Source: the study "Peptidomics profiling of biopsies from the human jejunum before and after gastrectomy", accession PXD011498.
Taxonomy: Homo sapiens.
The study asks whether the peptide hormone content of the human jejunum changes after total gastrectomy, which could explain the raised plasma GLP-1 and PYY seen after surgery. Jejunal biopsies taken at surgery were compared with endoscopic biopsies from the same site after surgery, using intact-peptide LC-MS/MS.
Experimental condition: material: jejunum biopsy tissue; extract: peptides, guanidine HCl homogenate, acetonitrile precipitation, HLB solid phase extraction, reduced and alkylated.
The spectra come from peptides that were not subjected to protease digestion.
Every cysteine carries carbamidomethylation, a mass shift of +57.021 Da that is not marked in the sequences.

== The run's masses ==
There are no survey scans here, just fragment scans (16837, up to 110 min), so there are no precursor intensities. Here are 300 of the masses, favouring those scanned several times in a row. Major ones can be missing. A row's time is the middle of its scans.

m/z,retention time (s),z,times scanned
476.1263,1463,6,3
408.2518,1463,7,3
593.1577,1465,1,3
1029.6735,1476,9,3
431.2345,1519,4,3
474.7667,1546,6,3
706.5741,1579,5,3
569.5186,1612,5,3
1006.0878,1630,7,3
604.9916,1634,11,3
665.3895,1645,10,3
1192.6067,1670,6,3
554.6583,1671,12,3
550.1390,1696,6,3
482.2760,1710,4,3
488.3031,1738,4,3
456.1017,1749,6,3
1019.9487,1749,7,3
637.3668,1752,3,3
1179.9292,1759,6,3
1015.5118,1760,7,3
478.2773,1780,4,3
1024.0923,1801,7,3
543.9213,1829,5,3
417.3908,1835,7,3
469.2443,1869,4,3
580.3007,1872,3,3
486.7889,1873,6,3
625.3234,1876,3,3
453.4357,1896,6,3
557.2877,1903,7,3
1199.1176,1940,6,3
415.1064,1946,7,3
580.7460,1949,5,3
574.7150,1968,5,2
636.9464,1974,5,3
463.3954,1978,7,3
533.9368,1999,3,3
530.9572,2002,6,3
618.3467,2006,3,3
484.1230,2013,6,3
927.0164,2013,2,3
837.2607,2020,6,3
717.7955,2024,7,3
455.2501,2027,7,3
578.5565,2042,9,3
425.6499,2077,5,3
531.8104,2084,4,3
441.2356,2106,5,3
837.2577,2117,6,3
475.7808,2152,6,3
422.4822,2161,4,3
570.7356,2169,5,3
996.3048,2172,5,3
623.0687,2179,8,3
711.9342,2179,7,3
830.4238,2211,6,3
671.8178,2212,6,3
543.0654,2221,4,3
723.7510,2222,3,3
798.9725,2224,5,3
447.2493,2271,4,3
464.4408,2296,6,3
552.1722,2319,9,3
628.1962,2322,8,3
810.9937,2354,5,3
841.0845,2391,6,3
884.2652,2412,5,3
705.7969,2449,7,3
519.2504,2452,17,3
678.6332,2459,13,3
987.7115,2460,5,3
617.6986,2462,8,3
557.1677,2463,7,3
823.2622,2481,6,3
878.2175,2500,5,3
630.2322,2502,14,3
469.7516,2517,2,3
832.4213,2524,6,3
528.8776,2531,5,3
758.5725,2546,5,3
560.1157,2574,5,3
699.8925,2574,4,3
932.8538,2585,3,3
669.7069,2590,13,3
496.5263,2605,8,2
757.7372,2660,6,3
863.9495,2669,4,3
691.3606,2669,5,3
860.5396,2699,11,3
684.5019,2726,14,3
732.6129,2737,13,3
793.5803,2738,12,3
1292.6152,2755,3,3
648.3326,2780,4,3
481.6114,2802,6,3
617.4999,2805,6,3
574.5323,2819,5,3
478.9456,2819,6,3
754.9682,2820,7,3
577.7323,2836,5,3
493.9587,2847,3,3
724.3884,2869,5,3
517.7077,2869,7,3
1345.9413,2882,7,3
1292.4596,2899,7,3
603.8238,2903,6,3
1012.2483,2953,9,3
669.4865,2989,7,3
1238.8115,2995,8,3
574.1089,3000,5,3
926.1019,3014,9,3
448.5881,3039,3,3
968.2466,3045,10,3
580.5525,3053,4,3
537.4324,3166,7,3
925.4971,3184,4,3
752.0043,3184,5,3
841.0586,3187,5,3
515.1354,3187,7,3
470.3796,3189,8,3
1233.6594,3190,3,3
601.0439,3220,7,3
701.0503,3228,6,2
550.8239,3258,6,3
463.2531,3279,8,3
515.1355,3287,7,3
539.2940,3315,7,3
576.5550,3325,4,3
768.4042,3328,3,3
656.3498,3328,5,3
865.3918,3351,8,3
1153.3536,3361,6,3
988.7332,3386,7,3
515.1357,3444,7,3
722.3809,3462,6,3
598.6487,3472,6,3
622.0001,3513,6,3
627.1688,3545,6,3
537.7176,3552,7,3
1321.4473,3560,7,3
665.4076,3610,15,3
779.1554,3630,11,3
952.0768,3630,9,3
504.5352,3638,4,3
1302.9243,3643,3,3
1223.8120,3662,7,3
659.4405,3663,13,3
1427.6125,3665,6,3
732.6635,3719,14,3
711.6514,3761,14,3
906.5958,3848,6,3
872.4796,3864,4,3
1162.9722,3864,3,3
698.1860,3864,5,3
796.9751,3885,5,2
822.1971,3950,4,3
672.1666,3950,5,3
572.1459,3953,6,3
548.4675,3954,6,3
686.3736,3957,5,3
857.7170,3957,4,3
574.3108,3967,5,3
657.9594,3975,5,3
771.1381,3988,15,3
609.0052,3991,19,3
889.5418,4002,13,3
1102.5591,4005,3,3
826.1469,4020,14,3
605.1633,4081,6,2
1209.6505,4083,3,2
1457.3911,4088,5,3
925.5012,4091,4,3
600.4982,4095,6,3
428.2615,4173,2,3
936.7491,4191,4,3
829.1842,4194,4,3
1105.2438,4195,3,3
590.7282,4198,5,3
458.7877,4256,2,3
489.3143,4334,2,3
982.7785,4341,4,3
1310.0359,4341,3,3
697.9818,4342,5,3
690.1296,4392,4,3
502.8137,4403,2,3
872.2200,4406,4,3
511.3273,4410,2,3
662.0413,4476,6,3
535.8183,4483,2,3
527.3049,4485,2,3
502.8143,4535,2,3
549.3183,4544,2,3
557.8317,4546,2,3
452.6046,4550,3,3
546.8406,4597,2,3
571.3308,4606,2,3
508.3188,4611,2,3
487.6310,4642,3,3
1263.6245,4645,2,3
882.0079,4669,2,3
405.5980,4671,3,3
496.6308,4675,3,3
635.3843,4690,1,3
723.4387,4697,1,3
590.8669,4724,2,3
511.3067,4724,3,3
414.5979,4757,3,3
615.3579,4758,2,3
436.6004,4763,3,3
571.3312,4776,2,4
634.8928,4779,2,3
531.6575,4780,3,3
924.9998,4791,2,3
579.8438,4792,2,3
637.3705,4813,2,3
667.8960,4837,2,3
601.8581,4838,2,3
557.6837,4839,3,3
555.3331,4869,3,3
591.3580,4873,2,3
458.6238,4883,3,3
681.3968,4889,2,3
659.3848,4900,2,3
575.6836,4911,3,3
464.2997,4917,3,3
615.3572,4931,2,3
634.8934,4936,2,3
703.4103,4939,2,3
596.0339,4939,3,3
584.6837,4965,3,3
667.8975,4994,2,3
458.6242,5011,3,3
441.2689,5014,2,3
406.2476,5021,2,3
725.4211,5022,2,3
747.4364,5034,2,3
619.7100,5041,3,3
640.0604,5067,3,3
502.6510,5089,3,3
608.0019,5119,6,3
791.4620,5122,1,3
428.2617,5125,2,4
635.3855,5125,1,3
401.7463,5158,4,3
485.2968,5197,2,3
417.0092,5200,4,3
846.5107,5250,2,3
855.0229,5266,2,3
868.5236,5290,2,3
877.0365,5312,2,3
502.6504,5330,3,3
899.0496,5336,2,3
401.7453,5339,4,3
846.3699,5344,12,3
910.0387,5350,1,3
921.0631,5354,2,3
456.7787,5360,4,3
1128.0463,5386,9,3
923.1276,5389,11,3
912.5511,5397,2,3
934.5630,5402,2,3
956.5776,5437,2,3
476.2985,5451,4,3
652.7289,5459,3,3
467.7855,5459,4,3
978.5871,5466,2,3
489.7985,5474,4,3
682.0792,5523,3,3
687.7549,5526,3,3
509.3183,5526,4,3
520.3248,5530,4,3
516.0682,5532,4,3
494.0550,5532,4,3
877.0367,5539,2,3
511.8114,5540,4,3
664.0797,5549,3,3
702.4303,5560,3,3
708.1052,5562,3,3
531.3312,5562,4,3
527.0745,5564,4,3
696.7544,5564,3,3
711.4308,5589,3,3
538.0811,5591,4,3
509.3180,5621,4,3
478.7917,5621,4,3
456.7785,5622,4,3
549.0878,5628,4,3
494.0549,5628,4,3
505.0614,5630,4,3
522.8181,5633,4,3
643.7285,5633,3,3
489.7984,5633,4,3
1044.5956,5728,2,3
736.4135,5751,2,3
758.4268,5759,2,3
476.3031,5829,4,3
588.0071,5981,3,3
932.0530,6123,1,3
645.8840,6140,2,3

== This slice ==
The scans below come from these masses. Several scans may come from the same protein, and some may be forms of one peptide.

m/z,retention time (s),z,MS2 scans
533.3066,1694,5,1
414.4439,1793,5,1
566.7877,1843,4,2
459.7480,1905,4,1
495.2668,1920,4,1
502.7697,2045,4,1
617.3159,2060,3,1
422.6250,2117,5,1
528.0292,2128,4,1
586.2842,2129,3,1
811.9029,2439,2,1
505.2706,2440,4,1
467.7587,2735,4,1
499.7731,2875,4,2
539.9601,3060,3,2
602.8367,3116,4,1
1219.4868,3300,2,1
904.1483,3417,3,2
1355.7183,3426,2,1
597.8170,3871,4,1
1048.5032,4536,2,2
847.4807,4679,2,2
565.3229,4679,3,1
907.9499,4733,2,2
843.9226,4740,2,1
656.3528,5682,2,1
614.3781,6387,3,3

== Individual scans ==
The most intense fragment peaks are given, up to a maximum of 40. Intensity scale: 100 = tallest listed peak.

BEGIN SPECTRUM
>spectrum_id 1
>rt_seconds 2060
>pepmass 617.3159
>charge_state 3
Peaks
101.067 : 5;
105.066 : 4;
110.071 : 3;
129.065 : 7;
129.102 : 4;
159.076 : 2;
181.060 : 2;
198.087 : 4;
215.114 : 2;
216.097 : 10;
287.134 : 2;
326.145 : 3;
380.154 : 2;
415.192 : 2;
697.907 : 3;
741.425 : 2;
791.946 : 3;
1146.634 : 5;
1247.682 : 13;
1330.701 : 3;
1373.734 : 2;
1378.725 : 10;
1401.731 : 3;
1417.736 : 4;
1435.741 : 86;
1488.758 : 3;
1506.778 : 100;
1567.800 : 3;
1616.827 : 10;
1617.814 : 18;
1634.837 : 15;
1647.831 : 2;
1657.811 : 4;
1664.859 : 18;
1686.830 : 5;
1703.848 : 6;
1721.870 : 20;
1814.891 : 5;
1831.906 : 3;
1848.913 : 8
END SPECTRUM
Rank 1: GASQAGMTGYGRPRQIIS (prob. 90%)
Protein: Transgelin (TAGLN, Q01995)
Fragment matches: 129.065 [b2]; 159.076 [int AS]; 198.087 [b3-18]; 216.097 [b3]; 287.134 [int ASQ]; 326.145 [b4-18]; 415.192 [b5]; 1146.634 [y10]; 1247.682 [y11]; 1378.725 [y12]; 1417.736 [y13-18]; 1435.741 [y13]; 1488.758 [y14-18]; 1506.778 [y14]; 1616.827 [y15-18]; 1617.814 [y15-17]; 1634.837 [y15]; 1703.848 [y16-18]; 1721.870 [y16]

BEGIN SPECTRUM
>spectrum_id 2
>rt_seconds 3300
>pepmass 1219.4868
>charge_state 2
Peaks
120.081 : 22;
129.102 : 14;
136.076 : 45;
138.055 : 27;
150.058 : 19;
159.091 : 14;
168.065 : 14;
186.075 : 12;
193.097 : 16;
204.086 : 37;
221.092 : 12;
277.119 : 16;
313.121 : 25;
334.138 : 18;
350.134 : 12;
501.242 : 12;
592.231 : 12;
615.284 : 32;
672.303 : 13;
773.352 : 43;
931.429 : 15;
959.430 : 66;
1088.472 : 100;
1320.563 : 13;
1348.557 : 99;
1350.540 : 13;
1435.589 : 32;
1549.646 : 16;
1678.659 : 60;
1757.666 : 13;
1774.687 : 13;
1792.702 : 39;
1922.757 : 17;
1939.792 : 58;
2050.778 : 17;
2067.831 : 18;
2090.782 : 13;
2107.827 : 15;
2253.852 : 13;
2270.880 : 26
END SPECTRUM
Rank 1: TRDQNGTWEMESNENFEGYM (prob. 99%)
Protein: Retinol-binding protein 2 (RBP2, P50120)
Fragment matches: 120.081 [imm(F)]; 136.076 [imm(Y)]; 150.058 [y1]; 159.091 [imm(W)]; 193.097 [int GY-28]; 221.092 [int GY]; 277.119 [int FE]; 313.121 [y2]; 334.138 [int FEG]; 350.134 [int EGY]; 501.242 [b4]; 615.284 [b5]; 672.303 [b6]; 773.352 [b7]; 959.430 [b8]; 1088.472 [b9]; 1320.563 [a11]; 1348.557 [b11]; 1435.589 [b12]; 1549.646 [b13]; 1678.659 [b14]; 1774.687 [b15-18]; 1792.702 [b15]; 1922.757 [b16-17]; 1939.792 [b16]; 2107.827 [b18-18]; 2270.880 [b19-18]

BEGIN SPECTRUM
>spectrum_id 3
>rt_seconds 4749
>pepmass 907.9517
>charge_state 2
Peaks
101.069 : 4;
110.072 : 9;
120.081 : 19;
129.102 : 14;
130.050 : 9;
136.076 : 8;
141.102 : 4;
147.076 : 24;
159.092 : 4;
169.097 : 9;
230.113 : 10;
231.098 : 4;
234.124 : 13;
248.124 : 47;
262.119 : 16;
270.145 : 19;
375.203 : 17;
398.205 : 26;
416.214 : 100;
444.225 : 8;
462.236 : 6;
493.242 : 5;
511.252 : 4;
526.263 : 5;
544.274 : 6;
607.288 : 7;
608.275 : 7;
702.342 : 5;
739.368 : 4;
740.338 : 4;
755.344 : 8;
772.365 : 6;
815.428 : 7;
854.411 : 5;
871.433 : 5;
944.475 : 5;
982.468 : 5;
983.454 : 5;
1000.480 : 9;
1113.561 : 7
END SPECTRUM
Rank 1: NFLSYFVELGTQPATQ (prob. 99%)
Protein: Apolipoprotein A-II (APOA2, P02652)
Fragment matches: 101.069 [imm(Q)]; 120.081 [imm(F)]; 130.050 [y1-17]; 136.076 [imm(Y)]; 141.102 [int PA-28]; 147.076 [y1]; 169.097 [int PA]; 230.113 [y2-18]; 231.098 [y2-17]; 234.124 [a2]; 248.124 [y2]; 262.119 [b2]; 270.145 [int PAT]; 375.203 [b3]; 398.205 [y4-18]; 416.214 [y4]; 444.225 [b4-18]; 462.236 [b4]; 511.252 [int FLSY]; 526.263 [y5-18]; 544.274 [y5]; 607.288 [b5-18]; 608.275 [b5-17]; 702.342 [y7]; 755.344 [b6-17]; 772.365 [b6]; 815.428 [y8]; 854.411 [b7-17]; 871.433 [b7]; 944.475 [y9]; 982.468 [b8-18]; 983.454 [b8-17]; 1000.480 [b8]; 1113.561 [b9]

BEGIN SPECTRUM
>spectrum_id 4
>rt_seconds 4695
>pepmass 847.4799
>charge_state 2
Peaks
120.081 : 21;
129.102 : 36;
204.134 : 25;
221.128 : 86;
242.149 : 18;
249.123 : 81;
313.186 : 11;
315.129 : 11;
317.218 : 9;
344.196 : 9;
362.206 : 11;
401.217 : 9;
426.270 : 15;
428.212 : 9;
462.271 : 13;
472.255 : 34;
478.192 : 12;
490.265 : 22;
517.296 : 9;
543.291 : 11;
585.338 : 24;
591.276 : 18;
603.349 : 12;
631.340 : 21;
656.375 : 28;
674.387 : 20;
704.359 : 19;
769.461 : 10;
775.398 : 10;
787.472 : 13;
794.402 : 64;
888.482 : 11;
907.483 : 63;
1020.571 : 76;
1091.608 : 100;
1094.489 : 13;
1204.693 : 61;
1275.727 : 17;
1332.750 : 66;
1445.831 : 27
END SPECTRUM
Rank 1: TFLGALALIYNEALKG (prob. 99%)
Protein: Protein S100-A6 (S100A6, P06703)
Fragment matches: 120.081 [imm(F)]; 204.134 [y2]; 221.128 [a2]; 242.149 [int LGA]; 249.123 [b2]; 313.186 [int GALA]; 315.129 [int NEA]; 317.218 [y3]; 344.196 [b3-18]; 362.206 [b3]; 401.217 [b4-18]; 428.212 [int NEAL]; 462.271 [a5]; 472.255 [b5-18]; 478.192 [int YNEA]; 490.265 [b5]; 517.296 [y5]; 585.338 [b6-18]; 603.349 [b6]; 631.340 [y6]; 656.375 [b7-18]; 674.387 [b7]; 769.461 [b8-18]; 787.472 [b8]; 794.402 [y7]; 907.483 [y8]; 1020.571 [y9]; 1091.608 [y10]; 1204.693 [y11]; 1275.727 [y12]; 1332.750 [y13]; 1445.831 [y14]

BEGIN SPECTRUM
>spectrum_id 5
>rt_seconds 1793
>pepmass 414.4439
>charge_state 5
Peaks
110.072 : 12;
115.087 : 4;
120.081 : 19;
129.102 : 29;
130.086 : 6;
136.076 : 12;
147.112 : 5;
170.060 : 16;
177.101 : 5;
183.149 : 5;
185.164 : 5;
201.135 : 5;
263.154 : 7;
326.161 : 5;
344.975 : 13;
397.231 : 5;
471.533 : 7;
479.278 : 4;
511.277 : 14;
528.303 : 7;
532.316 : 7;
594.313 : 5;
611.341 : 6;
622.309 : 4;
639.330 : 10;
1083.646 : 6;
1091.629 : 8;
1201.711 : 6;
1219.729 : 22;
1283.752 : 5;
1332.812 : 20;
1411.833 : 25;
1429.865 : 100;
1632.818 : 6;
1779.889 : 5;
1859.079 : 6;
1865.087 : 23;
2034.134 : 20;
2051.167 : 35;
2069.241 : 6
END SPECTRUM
Rank 1: WRPAQPLKNRQIKASFK (prob. 90%)
Protein: Carbonic anhydrase 2 (CA2, P00918)
Fragment matches: 120.081 [imm(F)]; 129.102 [y1-18]; 130.086 [y1-17]; 147.112 [y1]; 326.161 [b2-17]; 511.277 [b4]; 611.341 [a5]; 622.309 [b5-17]; 639.330 [b5]; 1201.711 [y10-18]; 1219.729 [y10]; 1332.812 [y11]; 1429.865 [y12]; 1865.087 [y16-17]

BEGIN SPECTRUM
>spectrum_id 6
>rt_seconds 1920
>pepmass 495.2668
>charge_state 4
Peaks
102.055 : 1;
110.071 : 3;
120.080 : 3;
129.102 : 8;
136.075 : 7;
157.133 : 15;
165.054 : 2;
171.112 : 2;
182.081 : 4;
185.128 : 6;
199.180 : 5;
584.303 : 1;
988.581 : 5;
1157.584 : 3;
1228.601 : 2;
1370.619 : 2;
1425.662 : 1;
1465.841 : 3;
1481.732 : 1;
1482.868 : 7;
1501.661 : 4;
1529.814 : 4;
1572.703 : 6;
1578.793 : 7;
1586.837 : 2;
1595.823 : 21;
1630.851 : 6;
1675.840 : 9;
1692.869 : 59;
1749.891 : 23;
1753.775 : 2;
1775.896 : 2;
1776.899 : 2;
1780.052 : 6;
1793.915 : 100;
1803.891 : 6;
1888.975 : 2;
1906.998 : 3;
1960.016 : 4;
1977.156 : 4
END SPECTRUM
Rank 1: AITPPNRAPPPSGRMRPY (prob. 90%)
Protein: Histone deacetylase complex subunit SAP18 (SAP18, O00422)
Fragment matches: 136.075 [imm(Y)]; 157.133 [a2]; 182.081 [y1]; 185.128 [b2]; 1157.584 [y10]; 1481.732 [y13-17]; 1578.793 [y14-17]; 1595.823 [y14]; 1675.840 [y15-17]; 1692.869 [y15]; 1775.896 [y16-18]; 1776.899 [y16-17]; 1793.915 [y16]; 1888.975 [y17-18]; 1906.998 [y17]

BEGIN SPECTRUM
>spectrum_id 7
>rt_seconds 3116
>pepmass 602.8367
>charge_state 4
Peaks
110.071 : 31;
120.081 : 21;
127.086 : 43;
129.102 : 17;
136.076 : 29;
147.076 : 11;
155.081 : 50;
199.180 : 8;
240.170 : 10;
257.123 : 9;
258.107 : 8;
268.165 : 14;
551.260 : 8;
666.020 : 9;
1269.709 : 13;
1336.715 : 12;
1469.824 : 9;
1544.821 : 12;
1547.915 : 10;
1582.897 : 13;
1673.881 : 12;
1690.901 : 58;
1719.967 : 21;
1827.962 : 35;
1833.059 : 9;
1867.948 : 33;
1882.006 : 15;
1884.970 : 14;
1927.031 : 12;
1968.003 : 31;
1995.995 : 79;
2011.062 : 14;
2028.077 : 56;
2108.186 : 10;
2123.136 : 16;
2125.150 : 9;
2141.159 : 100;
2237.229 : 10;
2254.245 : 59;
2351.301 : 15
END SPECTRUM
Rank 1: GPIITVHPKEIRTFFIHFQQ (prob. 90%)
Protein: Epididymis-specific alpha-mannosidase (MAN2B2, Q9Y2E5)
Fragment matches: 110.071 [imm(H)]; 120.081 [imm(F)]; 127.086 [a2]; 147.076 [y1]; 155.081 [b2]; 240.170 [a3]; 257.123 [y2-18]; 258.107 [y2-17]; 268.165 [b3]; 1336.715 [y10]; 1673.881 [y13-17]; 1690.901 [y13]; 1719.967 [b15-17]; 1827.962 [y14]; 1927.031 [y15]; 2011.062 [y16-17]; 2028.077 [y16]; 2123.136 [y17-18]; 2141.159 [y17]; 2237.229 [y18-17]; 2254.245 [y18]; 2351.301 [y19]

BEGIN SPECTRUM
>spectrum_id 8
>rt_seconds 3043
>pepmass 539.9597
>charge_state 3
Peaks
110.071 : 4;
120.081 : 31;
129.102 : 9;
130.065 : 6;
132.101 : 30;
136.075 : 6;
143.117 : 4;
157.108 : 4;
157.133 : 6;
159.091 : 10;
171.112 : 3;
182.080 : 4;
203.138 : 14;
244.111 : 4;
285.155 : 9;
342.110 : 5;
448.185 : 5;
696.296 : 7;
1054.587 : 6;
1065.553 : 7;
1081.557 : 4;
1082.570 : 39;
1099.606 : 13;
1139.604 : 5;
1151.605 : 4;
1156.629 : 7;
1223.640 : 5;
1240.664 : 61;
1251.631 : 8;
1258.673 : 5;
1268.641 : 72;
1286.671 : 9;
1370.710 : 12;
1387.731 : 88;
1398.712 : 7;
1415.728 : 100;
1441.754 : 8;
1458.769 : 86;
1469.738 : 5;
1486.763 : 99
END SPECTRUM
Rank 1: RPPQFTRAQWFAI (prob. 90%)
Protein: Eosinophil cationic protein (RNASE3, P12724)
Fragment matches: 120.081 [imm(F)]; 132.101 [y1]; 159.091 [imm(W)]; 203.138 [y2]; 1065.553 [b9-17]; 1139.604 [y9]; 1251.631 [b10-17]; 1387.731 [a11]; 1398.712 [b11-17]; 1415.728 [b11]; 1458.769 [a12]; 1469.738 [b12-17]; 1486.763 [b12]

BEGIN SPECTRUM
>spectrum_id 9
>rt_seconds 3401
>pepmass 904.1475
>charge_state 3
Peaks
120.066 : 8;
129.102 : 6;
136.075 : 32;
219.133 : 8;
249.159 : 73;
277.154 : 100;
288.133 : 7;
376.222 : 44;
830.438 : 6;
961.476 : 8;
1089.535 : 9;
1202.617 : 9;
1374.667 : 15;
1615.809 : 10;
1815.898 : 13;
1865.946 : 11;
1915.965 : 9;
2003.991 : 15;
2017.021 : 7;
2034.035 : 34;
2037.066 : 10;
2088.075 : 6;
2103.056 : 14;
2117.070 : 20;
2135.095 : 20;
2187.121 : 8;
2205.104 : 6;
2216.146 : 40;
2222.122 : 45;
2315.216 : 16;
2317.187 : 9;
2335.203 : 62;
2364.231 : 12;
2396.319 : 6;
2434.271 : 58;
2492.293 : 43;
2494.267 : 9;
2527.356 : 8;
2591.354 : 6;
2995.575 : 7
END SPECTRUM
Rank 1: IYVLSTPAHIQIGDIQMRPTEQVT (prob. 99%)
Protein: Dehydrogenase/reductase SDR family member 11 (DHRS11, Q6UWP2)
Fragment matches: 120.066 [y1]; 136.075 [imm(Y)]; 219.133 [y2]; 249.159 [a2]; 277.154 [b2]; 376.222 [b3]; 830.438 [y7]; 961.476 [y8]; 1089.535 [y9]; 1202.617 [y10]; 1374.667 [y12]; 1615.809 [y14]; 1865.946 [y16]; 2017.021 [y18-17]; 2034.035 [y18]; 2117.070 [y19-18]; 2135.095 [y19]; 2205.104 [y20-17]; 2222.122 [y20]; 2317.187 [y21-18]; 2335.203 [y21]; 2364.231 [b21]; 2434.271 [y22]; 2492.293 [b22]; 2591.354 [b23]

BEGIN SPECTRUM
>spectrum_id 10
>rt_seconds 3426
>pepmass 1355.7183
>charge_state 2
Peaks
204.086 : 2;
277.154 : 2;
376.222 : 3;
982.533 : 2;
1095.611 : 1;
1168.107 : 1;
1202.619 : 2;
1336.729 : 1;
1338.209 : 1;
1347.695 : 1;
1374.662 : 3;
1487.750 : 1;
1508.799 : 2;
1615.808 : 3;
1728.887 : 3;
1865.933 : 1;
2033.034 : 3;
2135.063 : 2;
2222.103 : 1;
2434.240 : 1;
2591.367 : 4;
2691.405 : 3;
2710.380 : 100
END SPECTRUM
The same neutral mass as scan 9, in a different charge state and at about the same time. Shared peaks include scan 9's b23, y10, y12, y14, y16, y19, y20 and y22.
Rank 1: IYVLSTPAHIQIGDIQMRPTEQVT (prob. 90%)
Protein: Dehydrogenase/reductase SDR family member 11 (DHRS11, Q6UWP2)
Fragment matches: 277.154 [b2]; 376.222 [b3]; 982.533 [b9]; 1095.611 [b10]; 1168.107 [y21^2]; 1202.619 [y10]; 1374.662 [y12]; 1487.750 [y13]; 1508.799 [b14]; 1615.808 [y14]; 1728.887 [y15]; 1865.933 [y16]; 2135.063 [y19]; 2222.103 [y20]; 2434.240 [y22]; 2591.367 [b23]

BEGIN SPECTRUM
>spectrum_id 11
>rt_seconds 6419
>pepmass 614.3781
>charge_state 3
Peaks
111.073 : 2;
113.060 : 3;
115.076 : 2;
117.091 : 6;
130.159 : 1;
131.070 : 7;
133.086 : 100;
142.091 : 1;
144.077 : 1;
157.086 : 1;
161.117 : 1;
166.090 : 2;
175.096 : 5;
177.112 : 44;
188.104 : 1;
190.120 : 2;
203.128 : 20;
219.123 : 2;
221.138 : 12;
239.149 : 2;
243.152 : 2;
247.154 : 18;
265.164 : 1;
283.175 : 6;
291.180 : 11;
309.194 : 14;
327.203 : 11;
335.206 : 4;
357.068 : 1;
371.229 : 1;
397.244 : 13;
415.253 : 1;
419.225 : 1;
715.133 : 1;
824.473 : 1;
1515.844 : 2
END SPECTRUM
Rank 1: no peptide assigned

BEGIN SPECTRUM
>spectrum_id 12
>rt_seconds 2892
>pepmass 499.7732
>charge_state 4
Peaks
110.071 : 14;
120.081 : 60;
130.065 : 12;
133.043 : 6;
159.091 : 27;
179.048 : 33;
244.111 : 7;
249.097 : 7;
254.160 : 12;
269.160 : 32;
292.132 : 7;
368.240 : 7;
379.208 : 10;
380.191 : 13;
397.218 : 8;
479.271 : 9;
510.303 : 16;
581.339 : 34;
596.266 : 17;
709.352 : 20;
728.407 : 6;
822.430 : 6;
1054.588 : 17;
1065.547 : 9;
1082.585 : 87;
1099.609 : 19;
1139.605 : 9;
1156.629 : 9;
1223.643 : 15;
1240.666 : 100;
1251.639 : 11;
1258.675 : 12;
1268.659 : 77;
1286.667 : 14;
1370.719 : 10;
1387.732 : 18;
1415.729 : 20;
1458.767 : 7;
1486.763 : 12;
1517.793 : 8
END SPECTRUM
Compared with scan 8, this peptide measures about 378.21 Da heavier. The peaks in common include scan 8's b11 and b12. Shifted by that mass: that scan's y1 to 510.303 (y4 here), y2 to 581.339 (y5 here), y9 to 1517.793 (y12 here).
Rank 1: RPPQFTRAQWFAIQHI (prob. 99%)
Protein: Eosinophil cationic protein (RNASE3, P12724)
Fragment matches: 110.071 [imm(H)]; 120.081 [imm(F)]; 159.091 [imm(W)]; 254.160 [b2]; 269.160 [y2]; 379.208 [y3-18]; 380.191 [y3-17]; 397.218 [y3]; 479.271 [b4]; 510.303 [y4]; 581.339 [y5]; 728.407 [y6]; 1054.588 [a9]; 1065.547 [b9-17]; 1082.585 [b9]; 1240.666 [a10]; 1251.639 [b10-17]; 1268.659 [b10]; 1370.719 [y11]; 1387.732 [a11]; 1415.729 [b11]; 1458.767 [a12]; 1486.763 [b12]; 1517.793 [y12]

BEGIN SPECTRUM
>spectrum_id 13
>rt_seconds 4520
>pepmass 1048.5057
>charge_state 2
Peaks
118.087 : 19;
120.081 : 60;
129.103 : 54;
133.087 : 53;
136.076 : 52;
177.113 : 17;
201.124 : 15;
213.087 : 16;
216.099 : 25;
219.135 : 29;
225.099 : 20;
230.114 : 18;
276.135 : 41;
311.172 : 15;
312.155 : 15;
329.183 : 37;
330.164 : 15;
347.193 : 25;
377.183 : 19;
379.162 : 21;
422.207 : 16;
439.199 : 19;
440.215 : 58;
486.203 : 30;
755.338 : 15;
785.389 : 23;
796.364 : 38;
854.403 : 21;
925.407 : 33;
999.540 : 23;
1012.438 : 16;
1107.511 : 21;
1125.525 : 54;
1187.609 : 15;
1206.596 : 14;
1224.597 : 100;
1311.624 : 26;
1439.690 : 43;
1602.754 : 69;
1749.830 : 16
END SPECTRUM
Rank 1: (pyro)-QAKEPCVESLVSQYFQTV (prob. 99%)
Protein: Apolipoprotein A-II (APOA2, P02652)
Fragment matches: 118.087 [y1]; 120.081 [imm(F)]; 136.076 [imm(Y)]; 201.124 [y2-18]; 216.099 [int SQ]; 219.135 [y2]; 230.114 [int QT]; 276.135 [int FQ]; 311.172 [b3]; 329.183 [y3-18]; 330.164 [y3-17]; 347.193 [y3]; 377.183 [int FQT]; 379.162 [int SQY]; 422.207 [b4-18]; 439.199 [int QYF]; 440.215 [b4]; 486.203 [int EPCV]; 785.389 [y6]; 796.364 [b7]; 854.403 [y7-18]; 925.407 [b8]; 1012.438 [b9]; 1107.511 [b10-18]; 1125.525 [b10]; 1206.596 [b11-18]; 1224.597 [b11]; 1311.624 [b12]; 1439.690 [b13]; 1602.754 [b14]; 1749.830 [b15]

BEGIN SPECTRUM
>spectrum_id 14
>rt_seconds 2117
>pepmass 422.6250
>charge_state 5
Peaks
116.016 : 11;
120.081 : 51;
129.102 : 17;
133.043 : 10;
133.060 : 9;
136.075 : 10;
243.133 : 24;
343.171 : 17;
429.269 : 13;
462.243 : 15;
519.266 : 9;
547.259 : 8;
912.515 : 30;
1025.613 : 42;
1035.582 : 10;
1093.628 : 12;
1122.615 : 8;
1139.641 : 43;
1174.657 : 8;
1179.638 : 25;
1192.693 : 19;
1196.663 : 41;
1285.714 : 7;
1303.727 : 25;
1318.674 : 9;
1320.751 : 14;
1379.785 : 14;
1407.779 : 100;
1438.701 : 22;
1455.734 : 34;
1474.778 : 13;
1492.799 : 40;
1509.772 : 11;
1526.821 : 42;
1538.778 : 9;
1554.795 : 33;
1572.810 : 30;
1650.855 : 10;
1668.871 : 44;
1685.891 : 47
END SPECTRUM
Rank 1: LELTCGDQVCRQVFKKK (prob. 90%)
Protein: Retinol-binding protein 2 (RBP2, P50120)
Fragment matches: 120.081 [imm(F)]; 129.102 [y1-18]; 133.043 [imm(C(cam))]; 243.133 [b2]; 1093.628 [y8]; 1192.693 [y9]; 1303.727 [y10-17]; 1320.751 [y10]; 1474.778 [y12-18]; 1492.799 [y12]

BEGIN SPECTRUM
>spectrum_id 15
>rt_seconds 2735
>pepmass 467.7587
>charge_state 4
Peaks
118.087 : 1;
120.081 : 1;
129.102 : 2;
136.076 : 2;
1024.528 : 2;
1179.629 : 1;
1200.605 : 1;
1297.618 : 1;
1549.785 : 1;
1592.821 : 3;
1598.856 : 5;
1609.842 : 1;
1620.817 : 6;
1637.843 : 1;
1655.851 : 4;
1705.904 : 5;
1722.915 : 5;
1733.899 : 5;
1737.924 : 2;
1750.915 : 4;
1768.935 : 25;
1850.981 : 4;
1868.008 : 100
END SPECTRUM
Rank 1: (ac)-ARPGMERWRDRLALV (prob. 90%)
Protein: Dehydrogenase/reductase SDR family member 11 (DHRS11, Q6UWP2)
Fragment matches: 118.087 [y1]; 1297.618 [b10]; 1549.785 [b12-17]; 1598.856 [y13]; 1609.842 [a13]; 1620.817 [b13-17]; 1637.843 [b13]; 1733.899 [b14-17]; 1737.924 [y14-17]; 1750.915 [b14]; 1868.008 [prec]

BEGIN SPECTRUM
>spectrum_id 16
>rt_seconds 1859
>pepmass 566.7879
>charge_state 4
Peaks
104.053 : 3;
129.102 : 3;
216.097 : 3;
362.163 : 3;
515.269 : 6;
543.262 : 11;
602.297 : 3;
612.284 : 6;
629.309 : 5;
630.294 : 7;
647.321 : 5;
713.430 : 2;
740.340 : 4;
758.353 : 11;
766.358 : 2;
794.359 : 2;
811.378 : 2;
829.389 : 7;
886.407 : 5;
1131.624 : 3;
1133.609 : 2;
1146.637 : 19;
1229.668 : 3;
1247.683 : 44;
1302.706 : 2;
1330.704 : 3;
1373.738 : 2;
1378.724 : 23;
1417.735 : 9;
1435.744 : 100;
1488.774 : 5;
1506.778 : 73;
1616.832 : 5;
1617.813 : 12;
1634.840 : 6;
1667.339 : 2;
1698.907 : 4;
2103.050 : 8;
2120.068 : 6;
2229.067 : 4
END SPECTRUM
Against scan 1, the neutral mass is about 414.20 Da heavier. The peaks in common include that scan's y10, y11, y12, y13, y14 and y15. Moved by the same mass: that scan's b2 to 543.262 (b6 here), b3 to 630.294 (b7 here), b5 to 829.389 (b9 here).
Rank 1: GSNRGASQAGMTGYGRPRQIIS (prob. 90%)
Protein: Transgelin (TAGLN, Q01995)
Fragment matches: 104.053 [imm(M)]; 216.097 [int SQ]; 515.269 [a6]; 543.262 [b6]; 602.297 [b18^3]; 612.284 [b7-18]; 630.294 [b7]; 713.430 [y6]; 740.340 [b8-18]; 758.353 [b8]; 811.378 [b9-18]; 829.389 [b9]; 886.407 [b10]; 1146.637 [y10]; 1229.668 [y11-18]; 1247.683 [y11]; 1378.724 [y12]; 1417.735 [y13-18]; 1435.744 [y13]; 1488.774 [y14-18]; 1506.778 [y14]; 1616.832 [y15-18]; 1617.813 [y15-17]; 1634.840 [y15]; 2103.050 [y20-17]; 2120.068 [y20]

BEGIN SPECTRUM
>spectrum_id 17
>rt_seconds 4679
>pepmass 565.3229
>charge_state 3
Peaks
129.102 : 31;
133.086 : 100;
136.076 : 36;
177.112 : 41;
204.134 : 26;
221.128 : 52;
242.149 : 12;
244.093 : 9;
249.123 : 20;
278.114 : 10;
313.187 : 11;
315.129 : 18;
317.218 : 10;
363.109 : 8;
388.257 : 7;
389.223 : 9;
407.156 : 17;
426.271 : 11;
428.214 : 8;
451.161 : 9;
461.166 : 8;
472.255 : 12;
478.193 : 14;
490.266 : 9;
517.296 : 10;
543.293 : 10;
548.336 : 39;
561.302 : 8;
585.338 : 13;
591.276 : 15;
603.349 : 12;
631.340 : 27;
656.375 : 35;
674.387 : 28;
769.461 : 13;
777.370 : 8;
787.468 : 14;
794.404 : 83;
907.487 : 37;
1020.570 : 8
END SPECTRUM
Same neutral mass as scan 4, in a different charge state and at about the same time. Recurring here: that scan's b8, y2, y3, y5, y6, y7, y8 and y9.
Rank 1: TFLGALALIYNEALKG (prob. 99%)
Protein: Protein S100-A6 (S100A6, P06703)
Fragment matches: 136.076 [imm(Y)]; 204.134 [y2]; 221.128 [a2]; 242.149 [int LGA]; 244.093 [int NE]; 249.123 [b2]; 278.114 [int YN]; 313.187 [int GALA]; 315.129 [int NEA]; 317.218 [y3]; 388.257 [y4]; 407.156 [int YNE]; 428.214 [int NEAL]; 472.255 [b5-18]; 478.193 [int YNEA]; 490.266 [b5]; 517.296 [y5]; 585.338 [b6-18]; 603.349 [b6]; 631.340 [y6]; 656.375 [b7-18]; 674.387 [b7]; 769.461 [b8-18]; 777.370 [y7-17]; 787.468 [b8]; 794.404 [y7]; 907.487 [y8]; 1020.570 [y9]

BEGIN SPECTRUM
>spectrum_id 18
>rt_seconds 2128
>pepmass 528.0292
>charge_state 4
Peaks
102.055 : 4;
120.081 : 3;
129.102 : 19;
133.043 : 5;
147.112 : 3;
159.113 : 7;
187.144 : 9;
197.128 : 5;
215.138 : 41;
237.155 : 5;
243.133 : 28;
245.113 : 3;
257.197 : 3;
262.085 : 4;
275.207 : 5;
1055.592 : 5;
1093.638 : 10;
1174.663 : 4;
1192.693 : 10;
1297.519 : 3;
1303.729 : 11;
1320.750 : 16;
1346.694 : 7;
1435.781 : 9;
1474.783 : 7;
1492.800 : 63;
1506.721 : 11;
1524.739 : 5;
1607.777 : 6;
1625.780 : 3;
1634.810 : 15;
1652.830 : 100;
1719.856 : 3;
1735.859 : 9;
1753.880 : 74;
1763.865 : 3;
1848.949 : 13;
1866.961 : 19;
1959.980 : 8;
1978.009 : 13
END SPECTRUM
The same neutral mass as scan 14, at another charge and at about the same time. Recurring here: that scan's b2, y9, y10 and y12.
Rank 1: LELTCGDQVCRQVFKKK (prob. 99%)
Protein: Retinol-binding protein 2 (RBP2, P50120)
Fragment matches: 102.055 [imm(E)]; 120.081 [imm(F)]; 129.102 [y1-18]; 133.043 [imm(C(cam))]; 147.112 [y1]; 215.138 [a2]; 243.133 [b2]; 257.197 [y2-18]; 262.085 [int TC]; 275.207 [y2]; 1192.693 [y9]; 1303.729 [y10-17]; 1320.750 [y10]; 1435.781 [y11]; 1474.783 [y12-18]; 1492.800 [y12]; 1634.810 [y13-18]; 1652.830 [y13]; 1735.859 [y14-18]; 1753.880 [y14]; 1848.949 [y15-18]; 1866.961 [y15]; 1978.009 [y16-18]

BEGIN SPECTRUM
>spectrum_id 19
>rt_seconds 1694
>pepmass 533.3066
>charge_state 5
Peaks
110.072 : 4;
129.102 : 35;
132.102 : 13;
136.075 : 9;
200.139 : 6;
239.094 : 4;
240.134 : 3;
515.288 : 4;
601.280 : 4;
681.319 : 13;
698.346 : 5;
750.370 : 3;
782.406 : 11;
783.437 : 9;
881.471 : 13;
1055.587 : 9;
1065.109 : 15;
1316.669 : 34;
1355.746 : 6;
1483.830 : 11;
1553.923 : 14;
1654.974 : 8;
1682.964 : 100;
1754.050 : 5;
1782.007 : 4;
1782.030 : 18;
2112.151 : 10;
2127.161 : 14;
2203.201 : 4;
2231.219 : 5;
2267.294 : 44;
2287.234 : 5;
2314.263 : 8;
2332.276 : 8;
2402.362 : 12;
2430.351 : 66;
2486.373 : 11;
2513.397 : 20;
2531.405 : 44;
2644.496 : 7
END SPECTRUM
Rank 1: AKKGGEKKKGRSAINEVVTREYTI (prob. 90%)
Protein: Large ribosomal subunit protein eL31 (RPL31, P62899)
Fragment matches: 132.102 [y1]; 136.075 [imm(Y)]; 200.139 [b2]; 782.406 [y6]; 881.471 [y7]; 1553.923 [b15]; 1654.974 [a16]; 1682.964 [b16]; 1782.030 [b17]; 2203.201 [y19-18]; 2267.294 [b21]; 2402.362 [a22]; 2430.351 [b22]; 2513.397 [b23-18]; 2531.405 [b23]

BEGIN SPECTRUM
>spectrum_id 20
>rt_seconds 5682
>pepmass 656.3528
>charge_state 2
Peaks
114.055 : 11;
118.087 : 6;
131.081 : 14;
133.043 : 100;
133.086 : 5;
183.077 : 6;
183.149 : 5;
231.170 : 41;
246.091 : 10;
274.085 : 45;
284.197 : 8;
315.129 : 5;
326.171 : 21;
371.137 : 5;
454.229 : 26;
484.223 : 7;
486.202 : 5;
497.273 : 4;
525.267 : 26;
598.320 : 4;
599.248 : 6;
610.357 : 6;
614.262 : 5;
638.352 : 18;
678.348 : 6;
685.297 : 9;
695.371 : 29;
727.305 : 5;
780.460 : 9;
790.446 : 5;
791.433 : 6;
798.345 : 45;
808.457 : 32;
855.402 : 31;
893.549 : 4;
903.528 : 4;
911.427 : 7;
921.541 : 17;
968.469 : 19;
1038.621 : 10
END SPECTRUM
Rank 1: (ac)-ACPLDQAIGLLV (prob. 99%)
Protein: Protein S100-A6 (S100A6, P06703)
Fragment matches: 114.055 [b1]; 118.087 [y1]; 133.043 [imm(C(cam))]; 231.170 [y2]; 246.091 [a2]; 274.085 [b2]; 284.197 [int IGL]; 315.129 [int DQA]; 326.171 [int PLD]; 371.137 [b3]; 454.229 [int PLDQ]; 484.223 [b4]; 486.202 [int CPLD]; 525.267 [int PLDQA]; 599.248 [b5]; 638.352 [int PLDQAI]; 727.305 [b6]; 798.345 [b7]; 911.427 [b8]; 1038.621 [y10]

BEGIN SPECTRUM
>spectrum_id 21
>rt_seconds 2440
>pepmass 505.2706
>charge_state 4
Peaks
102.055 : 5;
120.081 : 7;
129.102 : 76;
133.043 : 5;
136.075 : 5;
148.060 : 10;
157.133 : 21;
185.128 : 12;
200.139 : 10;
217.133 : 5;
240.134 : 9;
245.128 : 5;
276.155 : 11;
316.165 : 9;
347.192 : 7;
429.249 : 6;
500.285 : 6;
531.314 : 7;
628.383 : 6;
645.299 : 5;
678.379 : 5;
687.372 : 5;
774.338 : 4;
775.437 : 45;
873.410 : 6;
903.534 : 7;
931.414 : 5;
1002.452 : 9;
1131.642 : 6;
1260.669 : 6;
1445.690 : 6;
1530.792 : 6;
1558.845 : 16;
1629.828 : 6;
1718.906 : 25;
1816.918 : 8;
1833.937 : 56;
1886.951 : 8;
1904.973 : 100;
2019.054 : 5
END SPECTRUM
Rank 1: IADCGKIEVEKPFAIAKE (prob. 99%)
Protein: Peptidyl-prolyl cis-trans isomerase B (PPIB, P23284)
Fragment matches: 102.055 [imm(E)]; 120.081 [imm(F)]; 133.043 [imm(C(cam))]; 148.060 [y1]; 157.133 [a2]; 185.128 [b2]; 200.139 [int AK]; 217.133 [int PF-28]; 245.128 [int PF]; 276.155 [y2]; 316.165 [int PFA]; 347.192 [y3]; 429.249 [int PFAI]; 500.285 [int PFAIA]; 531.314 [y5]; 628.383 [int PFAIAK]; 645.299 [b6]; 678.379 [y6]; 775.437 [y7]; 903.534 [y8]; 1131.642 [y10]; 1260.669 [y11]; 1718.906 [y15]; 1816.918 [y16-17]; 1833.937 [y16]; 1886.951 [y17-18]; 1904.973 [y17]

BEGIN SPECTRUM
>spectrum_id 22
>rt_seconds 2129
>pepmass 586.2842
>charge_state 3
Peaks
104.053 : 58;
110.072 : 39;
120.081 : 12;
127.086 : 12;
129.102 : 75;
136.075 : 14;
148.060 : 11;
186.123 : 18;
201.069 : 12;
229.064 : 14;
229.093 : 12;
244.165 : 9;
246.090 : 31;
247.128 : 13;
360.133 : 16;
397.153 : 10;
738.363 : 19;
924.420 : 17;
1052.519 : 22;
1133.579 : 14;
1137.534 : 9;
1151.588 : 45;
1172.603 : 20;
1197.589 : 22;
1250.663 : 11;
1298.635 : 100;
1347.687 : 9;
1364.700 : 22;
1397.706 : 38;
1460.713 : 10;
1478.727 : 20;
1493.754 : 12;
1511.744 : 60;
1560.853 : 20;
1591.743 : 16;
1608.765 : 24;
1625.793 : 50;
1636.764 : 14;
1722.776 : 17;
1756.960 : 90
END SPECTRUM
Rank 1: MNNVTCTRIYEKVE (prob. 99%)
Protein: Fatty acid-binding protein 5 (FABP5, Q01469)
Fragment matches: 104.053 [imm(M)]; 136.075 [imm(Y)]; 148.060 [y1]; 229.064 [b2-17]; 229.093 [int NN]; 246.090 [b2]; 247.128 [y2]; 360.133 [b3]; 1197.589 [y9]; 1298.635 [y10]; 1397.706 [y11]; 1511.744 [y12]; 1608.765 [y13-17]; 1625.793 [y13]

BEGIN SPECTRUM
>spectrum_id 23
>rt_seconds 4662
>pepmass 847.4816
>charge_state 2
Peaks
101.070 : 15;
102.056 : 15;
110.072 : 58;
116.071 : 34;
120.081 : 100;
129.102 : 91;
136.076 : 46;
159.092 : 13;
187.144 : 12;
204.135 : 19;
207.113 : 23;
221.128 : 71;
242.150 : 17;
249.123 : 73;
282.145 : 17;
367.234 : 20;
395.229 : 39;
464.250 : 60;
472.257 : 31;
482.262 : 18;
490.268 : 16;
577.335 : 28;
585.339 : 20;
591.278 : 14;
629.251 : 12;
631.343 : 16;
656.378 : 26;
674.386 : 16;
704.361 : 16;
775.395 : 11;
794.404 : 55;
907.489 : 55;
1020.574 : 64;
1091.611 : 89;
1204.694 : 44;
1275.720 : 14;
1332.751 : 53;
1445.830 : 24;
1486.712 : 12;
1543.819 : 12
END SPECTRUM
The same neutral mass as scan 17, in a different charge state and at about the same time. Recurring here: that scan's b2, b5, b7, y2, y6, y7, y8 and y9.
Rank 1: TFLGALALIYNEALKG (prob. 99%)
Protein: Protein S100-A6 (S100A6, P06703)
Fragment matches: 102.056 [imm(E)]; 120.081 [imm(F)]; 136.076 [imm(Y)]; 204.135 [y2]; 221.128 [a2]; 242.150 [int LGA]; 249.123 [b2]; 472.257 [b5-18]; 490.268 [b5]; 585.339 [b6-18]; 631.343 [y6]; 656.378 [b7-18]; 674.386 [b7]; 794.404 [y7]; 907.489 [y8]; 1020.574 [y9]; 1091.611 [y10]; 1204.694 [y11]; 1275.720 [y12]; 1332.751 [y13]; 1445.830 [y14]

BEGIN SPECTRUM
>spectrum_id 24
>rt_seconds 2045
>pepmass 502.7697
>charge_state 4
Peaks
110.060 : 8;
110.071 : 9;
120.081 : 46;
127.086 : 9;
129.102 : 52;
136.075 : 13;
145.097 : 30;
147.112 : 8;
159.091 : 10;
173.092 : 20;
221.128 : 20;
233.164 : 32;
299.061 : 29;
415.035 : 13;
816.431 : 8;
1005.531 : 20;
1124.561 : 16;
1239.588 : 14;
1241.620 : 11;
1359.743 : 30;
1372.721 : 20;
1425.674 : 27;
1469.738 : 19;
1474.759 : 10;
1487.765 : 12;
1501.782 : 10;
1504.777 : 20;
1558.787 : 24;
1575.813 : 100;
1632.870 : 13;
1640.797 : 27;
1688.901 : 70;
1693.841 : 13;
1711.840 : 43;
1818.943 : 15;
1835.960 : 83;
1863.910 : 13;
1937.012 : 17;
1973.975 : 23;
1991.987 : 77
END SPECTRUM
Rank 1: ATFITDHIRHHAKYLNA (prob. 90%)
Protein: S-formylglutathione hydrolase (ESD, P10768)
Fragment matches: 110.071 [imm(H)]; 120.081 [imm(F)]; 136.075 [imm(Y)]; 145.097 [a2]; 173.092 [b2]; 816.431 [y7]; 1359.743 [y11]; 1474.759 [y12]; 1558.787 [y13-17]; 1575.813 [y13]; 1688.901 [y14]; 1818.943 [y15-17]; 1835.960 [y15]; 1937.012 [y16]
Further peaks fit a co-eluting peptide: QGLASKWDYEKNEWKK, charge 4, m/z 503.26; its peaks: 147.112 [y1]; 1425.674 [y10]; 1640.797 [y12]; 1711.840 [y13]; 1863.910 [b15]

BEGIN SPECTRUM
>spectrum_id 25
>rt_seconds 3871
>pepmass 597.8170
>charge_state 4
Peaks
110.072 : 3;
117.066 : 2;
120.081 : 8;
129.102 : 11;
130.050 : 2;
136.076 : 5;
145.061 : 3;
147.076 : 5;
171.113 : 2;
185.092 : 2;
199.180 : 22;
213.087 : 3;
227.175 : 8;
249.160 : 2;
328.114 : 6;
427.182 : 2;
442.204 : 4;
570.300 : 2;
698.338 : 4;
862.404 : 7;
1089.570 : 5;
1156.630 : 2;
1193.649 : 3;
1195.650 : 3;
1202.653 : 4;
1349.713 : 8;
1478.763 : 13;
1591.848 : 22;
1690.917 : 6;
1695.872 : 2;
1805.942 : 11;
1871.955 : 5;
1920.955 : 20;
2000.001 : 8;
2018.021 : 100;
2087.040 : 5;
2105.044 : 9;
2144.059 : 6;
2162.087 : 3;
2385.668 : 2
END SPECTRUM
Rank 1: ILGSPDDVLEFLKVYEKHSAQ (prob. 99%)
Protein: Fructose-1,6-bisphosphatase 1 (FBP1, P09467)
Fragment matches: 110.072 [imm(H)]; 117.066 [int GS-28]; 120.081 [imm(F)]; 130.050 [y1-17]; 136.076 [imm(Y)]; 145.061 [int GS]; 147.076 [y1]; 171.113 [int LG]; 185.092 [int SP]; 199.180 [a2]; 213.087 [int PD]; 227.175 [b2]; 328.114 [int PDD]; 427.182 [int PDDV]; 442.204 [y4]; 570.300 [y5]; 698.338 [b7]; 862.404 [y7]; 1089.570 [y9]; 1202.653 [y10]; 1349.713 [y11]; 1478.763 [y12]; 1591.848 [y13]; 1690.917 [y14]; 1805.942 [y15]; 1920.955 [y16]; 2000.001 [y17-18]; 2018.021 [y17]; 2087.040 [y18-18]; 2105.044 [y18]; 2144.059 [y19-18]; 2162.087 [y19]

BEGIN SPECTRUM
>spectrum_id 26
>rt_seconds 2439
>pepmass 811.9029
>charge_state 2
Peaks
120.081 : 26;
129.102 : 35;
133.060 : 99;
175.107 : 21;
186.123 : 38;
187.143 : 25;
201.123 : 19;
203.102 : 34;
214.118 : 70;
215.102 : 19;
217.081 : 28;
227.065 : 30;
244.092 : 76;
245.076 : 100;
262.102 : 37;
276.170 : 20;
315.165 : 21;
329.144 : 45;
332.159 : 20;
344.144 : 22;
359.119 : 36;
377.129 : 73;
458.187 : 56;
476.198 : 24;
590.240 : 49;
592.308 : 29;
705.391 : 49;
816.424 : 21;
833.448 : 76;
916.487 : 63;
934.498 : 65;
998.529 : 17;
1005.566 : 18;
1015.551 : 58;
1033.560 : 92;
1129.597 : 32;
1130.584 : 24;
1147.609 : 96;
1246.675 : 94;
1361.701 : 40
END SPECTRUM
Rank 1: TTFKNLQTVNVDEN (prob. 99%)
Protein: Large ribosomal subunit protein eL31 (RPL31, P62899)
Fragment matches: 120.081 [imm(F)]; 133.060 [y1]; 175.107 [a2]; 186.123 [int VN-28]; 201.123 [int TV]; 203.102 [b2]; 214.118 [int VN]; 215.102 [int VD]; 244.092 [y2-18]; 245.076 [y2-17]; 262.102 [y2]; 276.170 [int FK]; 315.165 [int TVN]; 329.144 [int NVD]; 332.159 [b3-18]; 344.144 [int VDE]; 359.119 [y3-18]; 377.129 [y3]; 458.187 [y4-18]; 476.198 [y4]; 590.240 [y5]; 592.308 [b5]; 705.391 [b6]; 816.424 [b7-17]; 833.448 [b7]; 916.487 [b8-18]; 934.498 [b8]; 1005.566 [a9]; 1015.551 [b9-18]; 1033.560 [b9]; 1129.597 [b10-18]; 1130.584 [b10-17]; 1147.609 [b10]; 1246.675 [b11]; 1361.701 [b12]

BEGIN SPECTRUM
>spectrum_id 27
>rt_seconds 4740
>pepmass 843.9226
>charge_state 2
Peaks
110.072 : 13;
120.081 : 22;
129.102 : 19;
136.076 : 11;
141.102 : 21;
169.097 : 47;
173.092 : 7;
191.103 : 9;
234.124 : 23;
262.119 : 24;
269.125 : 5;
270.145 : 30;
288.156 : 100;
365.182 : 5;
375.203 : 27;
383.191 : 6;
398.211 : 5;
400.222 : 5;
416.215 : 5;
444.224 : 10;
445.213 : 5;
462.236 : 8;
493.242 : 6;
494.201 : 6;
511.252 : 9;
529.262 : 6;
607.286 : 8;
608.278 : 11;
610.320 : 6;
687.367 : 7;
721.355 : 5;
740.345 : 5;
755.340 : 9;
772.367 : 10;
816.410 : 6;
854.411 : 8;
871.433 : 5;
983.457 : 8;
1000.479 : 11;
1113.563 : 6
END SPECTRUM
Compared with scan 3, the neutral mass is about 128.06 Da lighter. Shared peaks include that scan's b2, b3, b4, b6, b7, b8 and b9. Moved by the same mass: that scan's y4 to 288.156 (y3 here), y5 to 416.215 (y4 here), y8 to 687.367 (y7 here), y9 to 816.410 (y8 here).
Rank 1: NFLSYFVELGTQPAT (prob. 99%)
Protein: Apolipoprotein A-II (APOA2, P02652)
Fragment matches: 120.081 [imm(F)]; 136.076 [imm(Y)]; 141.102 [int PA-28]; 169.097 [int PA]; 173.092 [y2-18]; 191.103 [y2]; 234.124 [a2]; 262.119 [b2]; 270.145 [y3-18]; 288.156 [y3]; 375.203 [b3]; 400.222 [int LGTQ]; 416.215 [y4]; 444.224 [b4-18]; 445.213 [b4-17]; 462.236 [b4]; 511.252 [int FLSY]; 607.286 [b5-18]; 608.278 [b5-17]; 687.367 [y7]; 755.340 [b6-17]; 772.367 [b6]; 816.410 [y8]; 854.411 [b7-17]; 871.433 [b7]; 983.457 [b8-17]; 1000.479 [b8]; 1113.563 [b9]

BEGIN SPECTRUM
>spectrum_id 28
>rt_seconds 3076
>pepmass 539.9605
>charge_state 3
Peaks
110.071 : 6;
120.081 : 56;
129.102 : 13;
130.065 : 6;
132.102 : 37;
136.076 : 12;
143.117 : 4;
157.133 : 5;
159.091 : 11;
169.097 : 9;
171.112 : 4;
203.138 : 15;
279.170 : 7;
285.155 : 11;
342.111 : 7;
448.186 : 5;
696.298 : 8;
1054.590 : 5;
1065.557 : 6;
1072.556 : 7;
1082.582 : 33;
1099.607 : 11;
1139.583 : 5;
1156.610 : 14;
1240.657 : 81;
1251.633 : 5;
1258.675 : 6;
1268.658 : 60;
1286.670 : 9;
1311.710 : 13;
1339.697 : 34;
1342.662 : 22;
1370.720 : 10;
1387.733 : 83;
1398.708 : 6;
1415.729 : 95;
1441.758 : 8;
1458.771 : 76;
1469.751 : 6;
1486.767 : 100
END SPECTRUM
Same precursor as scan 8. The peaks in common include scan 8's b11, b12, y1 and y2.
Rank 1: RPPQFTRAQWFAI (prob. 90%)
Protein: Eosinophil cationic protein (RNASE3, P12724)
Fragment matches: 120.081 [imm(F)]; 132.102 [y1]; 159.091 [imm(W)]; 203.138 [y2]; 1054.590 [a9]; 1065.557 [b9-17]; 1082.582 [b9]; 1251.633 [b10-17]; 1268.658 [b10]; 1387.733 [a11]; 1398.708 [b11-17]; 1415.729 [b11]; 1458.771 [a12]; 1469.751 [b12-17]; 1486.767 [b12]

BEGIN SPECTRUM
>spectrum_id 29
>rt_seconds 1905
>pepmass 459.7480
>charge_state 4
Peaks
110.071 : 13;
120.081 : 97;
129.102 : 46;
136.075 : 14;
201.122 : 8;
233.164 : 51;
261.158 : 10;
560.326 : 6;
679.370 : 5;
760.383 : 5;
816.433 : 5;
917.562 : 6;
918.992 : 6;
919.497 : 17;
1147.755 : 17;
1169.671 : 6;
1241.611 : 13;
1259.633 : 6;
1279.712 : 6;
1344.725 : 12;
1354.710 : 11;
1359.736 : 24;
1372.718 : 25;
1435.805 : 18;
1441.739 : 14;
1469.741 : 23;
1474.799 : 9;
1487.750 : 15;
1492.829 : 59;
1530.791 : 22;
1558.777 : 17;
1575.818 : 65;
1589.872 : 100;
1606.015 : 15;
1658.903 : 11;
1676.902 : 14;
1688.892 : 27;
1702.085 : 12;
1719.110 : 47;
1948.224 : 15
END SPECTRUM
Relative to scan 24, this peptide measures about 172.09 Da lighter. The peaks in common include scan 24's y7, y11, y13 and y14.
Rank 1: FITDHIRHHAKYLNA (prob. 90%)
Protein: S-formylglutathione hydrolase (ESD, P10768)
Fragment matches: 110.071 [imm(H)]; 120.081 [imm(F)]; 136.075 [imm(Y)]; 233.164 [a2]; 261.158 [b2]; 679.370 [y6]; 816.433 [y7]; 1359.736 [y11]; 1558.777 [y13-17]; 1575.818 [y13]; 1688.892 [y14]

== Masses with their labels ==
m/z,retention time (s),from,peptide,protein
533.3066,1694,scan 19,AKKGGEKKKGRSAINEVVTREYTI,RPL31
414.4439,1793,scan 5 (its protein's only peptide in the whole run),WRPAQPLKNRQIKASFK,CA2 (rests on one peptide)
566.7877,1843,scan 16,GSNRGASQAGMTGYGRPRQIIS,TAGLN
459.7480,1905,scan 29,FITDHIRHHAKYLNA,ESD
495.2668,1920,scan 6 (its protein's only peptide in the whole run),AITPPNRAPPPSGRMRPY,SAP18 (rests on one peptide)
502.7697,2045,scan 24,ATFITDHIRHHAKYLNA,ESD
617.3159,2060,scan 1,GASQAGMTGYGRPRQIIS,TAGLN
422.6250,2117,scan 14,LELTCGDQVCRQVFKKK,RBP2
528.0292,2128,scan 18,LELTCGDQVCRQVFKKK,RBP2
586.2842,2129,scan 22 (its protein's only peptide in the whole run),MNNVTCTRIYEKVE,FABP5 (rests on one peptide)
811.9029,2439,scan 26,TTFKNLQTVNVDEN,RPL31
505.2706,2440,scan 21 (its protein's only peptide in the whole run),IADCGKIEVEKPFAIAKE,PPIB (rests on one peptide)
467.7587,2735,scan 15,(ac)-ARPGMERWRDRLALV,DHRS11
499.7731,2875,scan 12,RPPQFTRAQWFAIQHI,RNASE3
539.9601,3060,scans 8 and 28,RPPQFTRAQWFAI,RNASE3
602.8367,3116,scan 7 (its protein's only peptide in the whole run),GPIITVHPKEIRTFFIHFQQ,MAN2B2 (rests on one peptide)
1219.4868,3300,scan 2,TRDQNGTWEMESNENFEGYM,RBP2
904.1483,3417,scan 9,IYVLSTPAHIQIGDIQMRPTEQVT,DHRS11
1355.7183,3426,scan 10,IYVLSTPAHIQIGDIQMRPTEQVT,DHRS11
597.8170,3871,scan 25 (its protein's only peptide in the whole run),ILGSPDDVLEFLKVYEKHSAQ,FBP1 (rests on one peptide)
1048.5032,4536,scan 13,(pyro)-QAKEPCVESLVSQYFQTV,APOA2
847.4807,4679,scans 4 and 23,TFLGALALIYNEALKG,S100A6
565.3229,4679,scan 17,TFLGALALIYNEALKG,S100A6
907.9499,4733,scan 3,NFLSYFVELGTQPATQ,APOA2
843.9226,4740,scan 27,NFLSYFVELGTQPAT,APOA2
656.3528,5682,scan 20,(ac)-ACPLDQAIGLLV,S100A6
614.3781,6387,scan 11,unlabelled,-

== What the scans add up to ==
- Scans 1 and 16: 2 peptides of Transgelin (TAGLN, Q01995). These scans cover residues 180-201 of its 201 residues.
- Scans 2, 14 and 18: 2 peptides of Retinol-binding protein 2 (RBP2, P50120). These scans cover residues 2-21 and 118-134 of its 134 residues.
- Scans 3, 13 and 27: 3 peptides of Apolipoprotein A-II (APOA2, P02652). These scans cover residues 24-41 and 85-100 of its 100 residues.
- Scans 4, 17, 20 and 23: 2 peptides of Protein S100-A6 (S100A6, P06703). These scans cover residues 2-13 and 75-90 of its 90 residues.
- Scans 8, 12 and 28: 2 peptides of Eosinophil cationic protein (RNASE3, P12724). These scans cover residues 28-43 of its 160 residues.
- Scans 9, 10 and 15: 2 peptides of Dehydrogenase/reductase SDR family member 11 (DHRS11, Q6UWP2). These scans cover residues 2-16 and 237-260 of its 260 residues.
- Scans 19 and 26: 2 peptides of Large ribosomal subunit protein eL31 (RPL31, P62899). These scans cover residues 4-27 and 112-125 of its 125 residues.
- Scans 24 and 29: 2 peptides of S-formylglutathione hydrolase (ESD, P10768). These scans cover residues 266-282 of its 282 residues.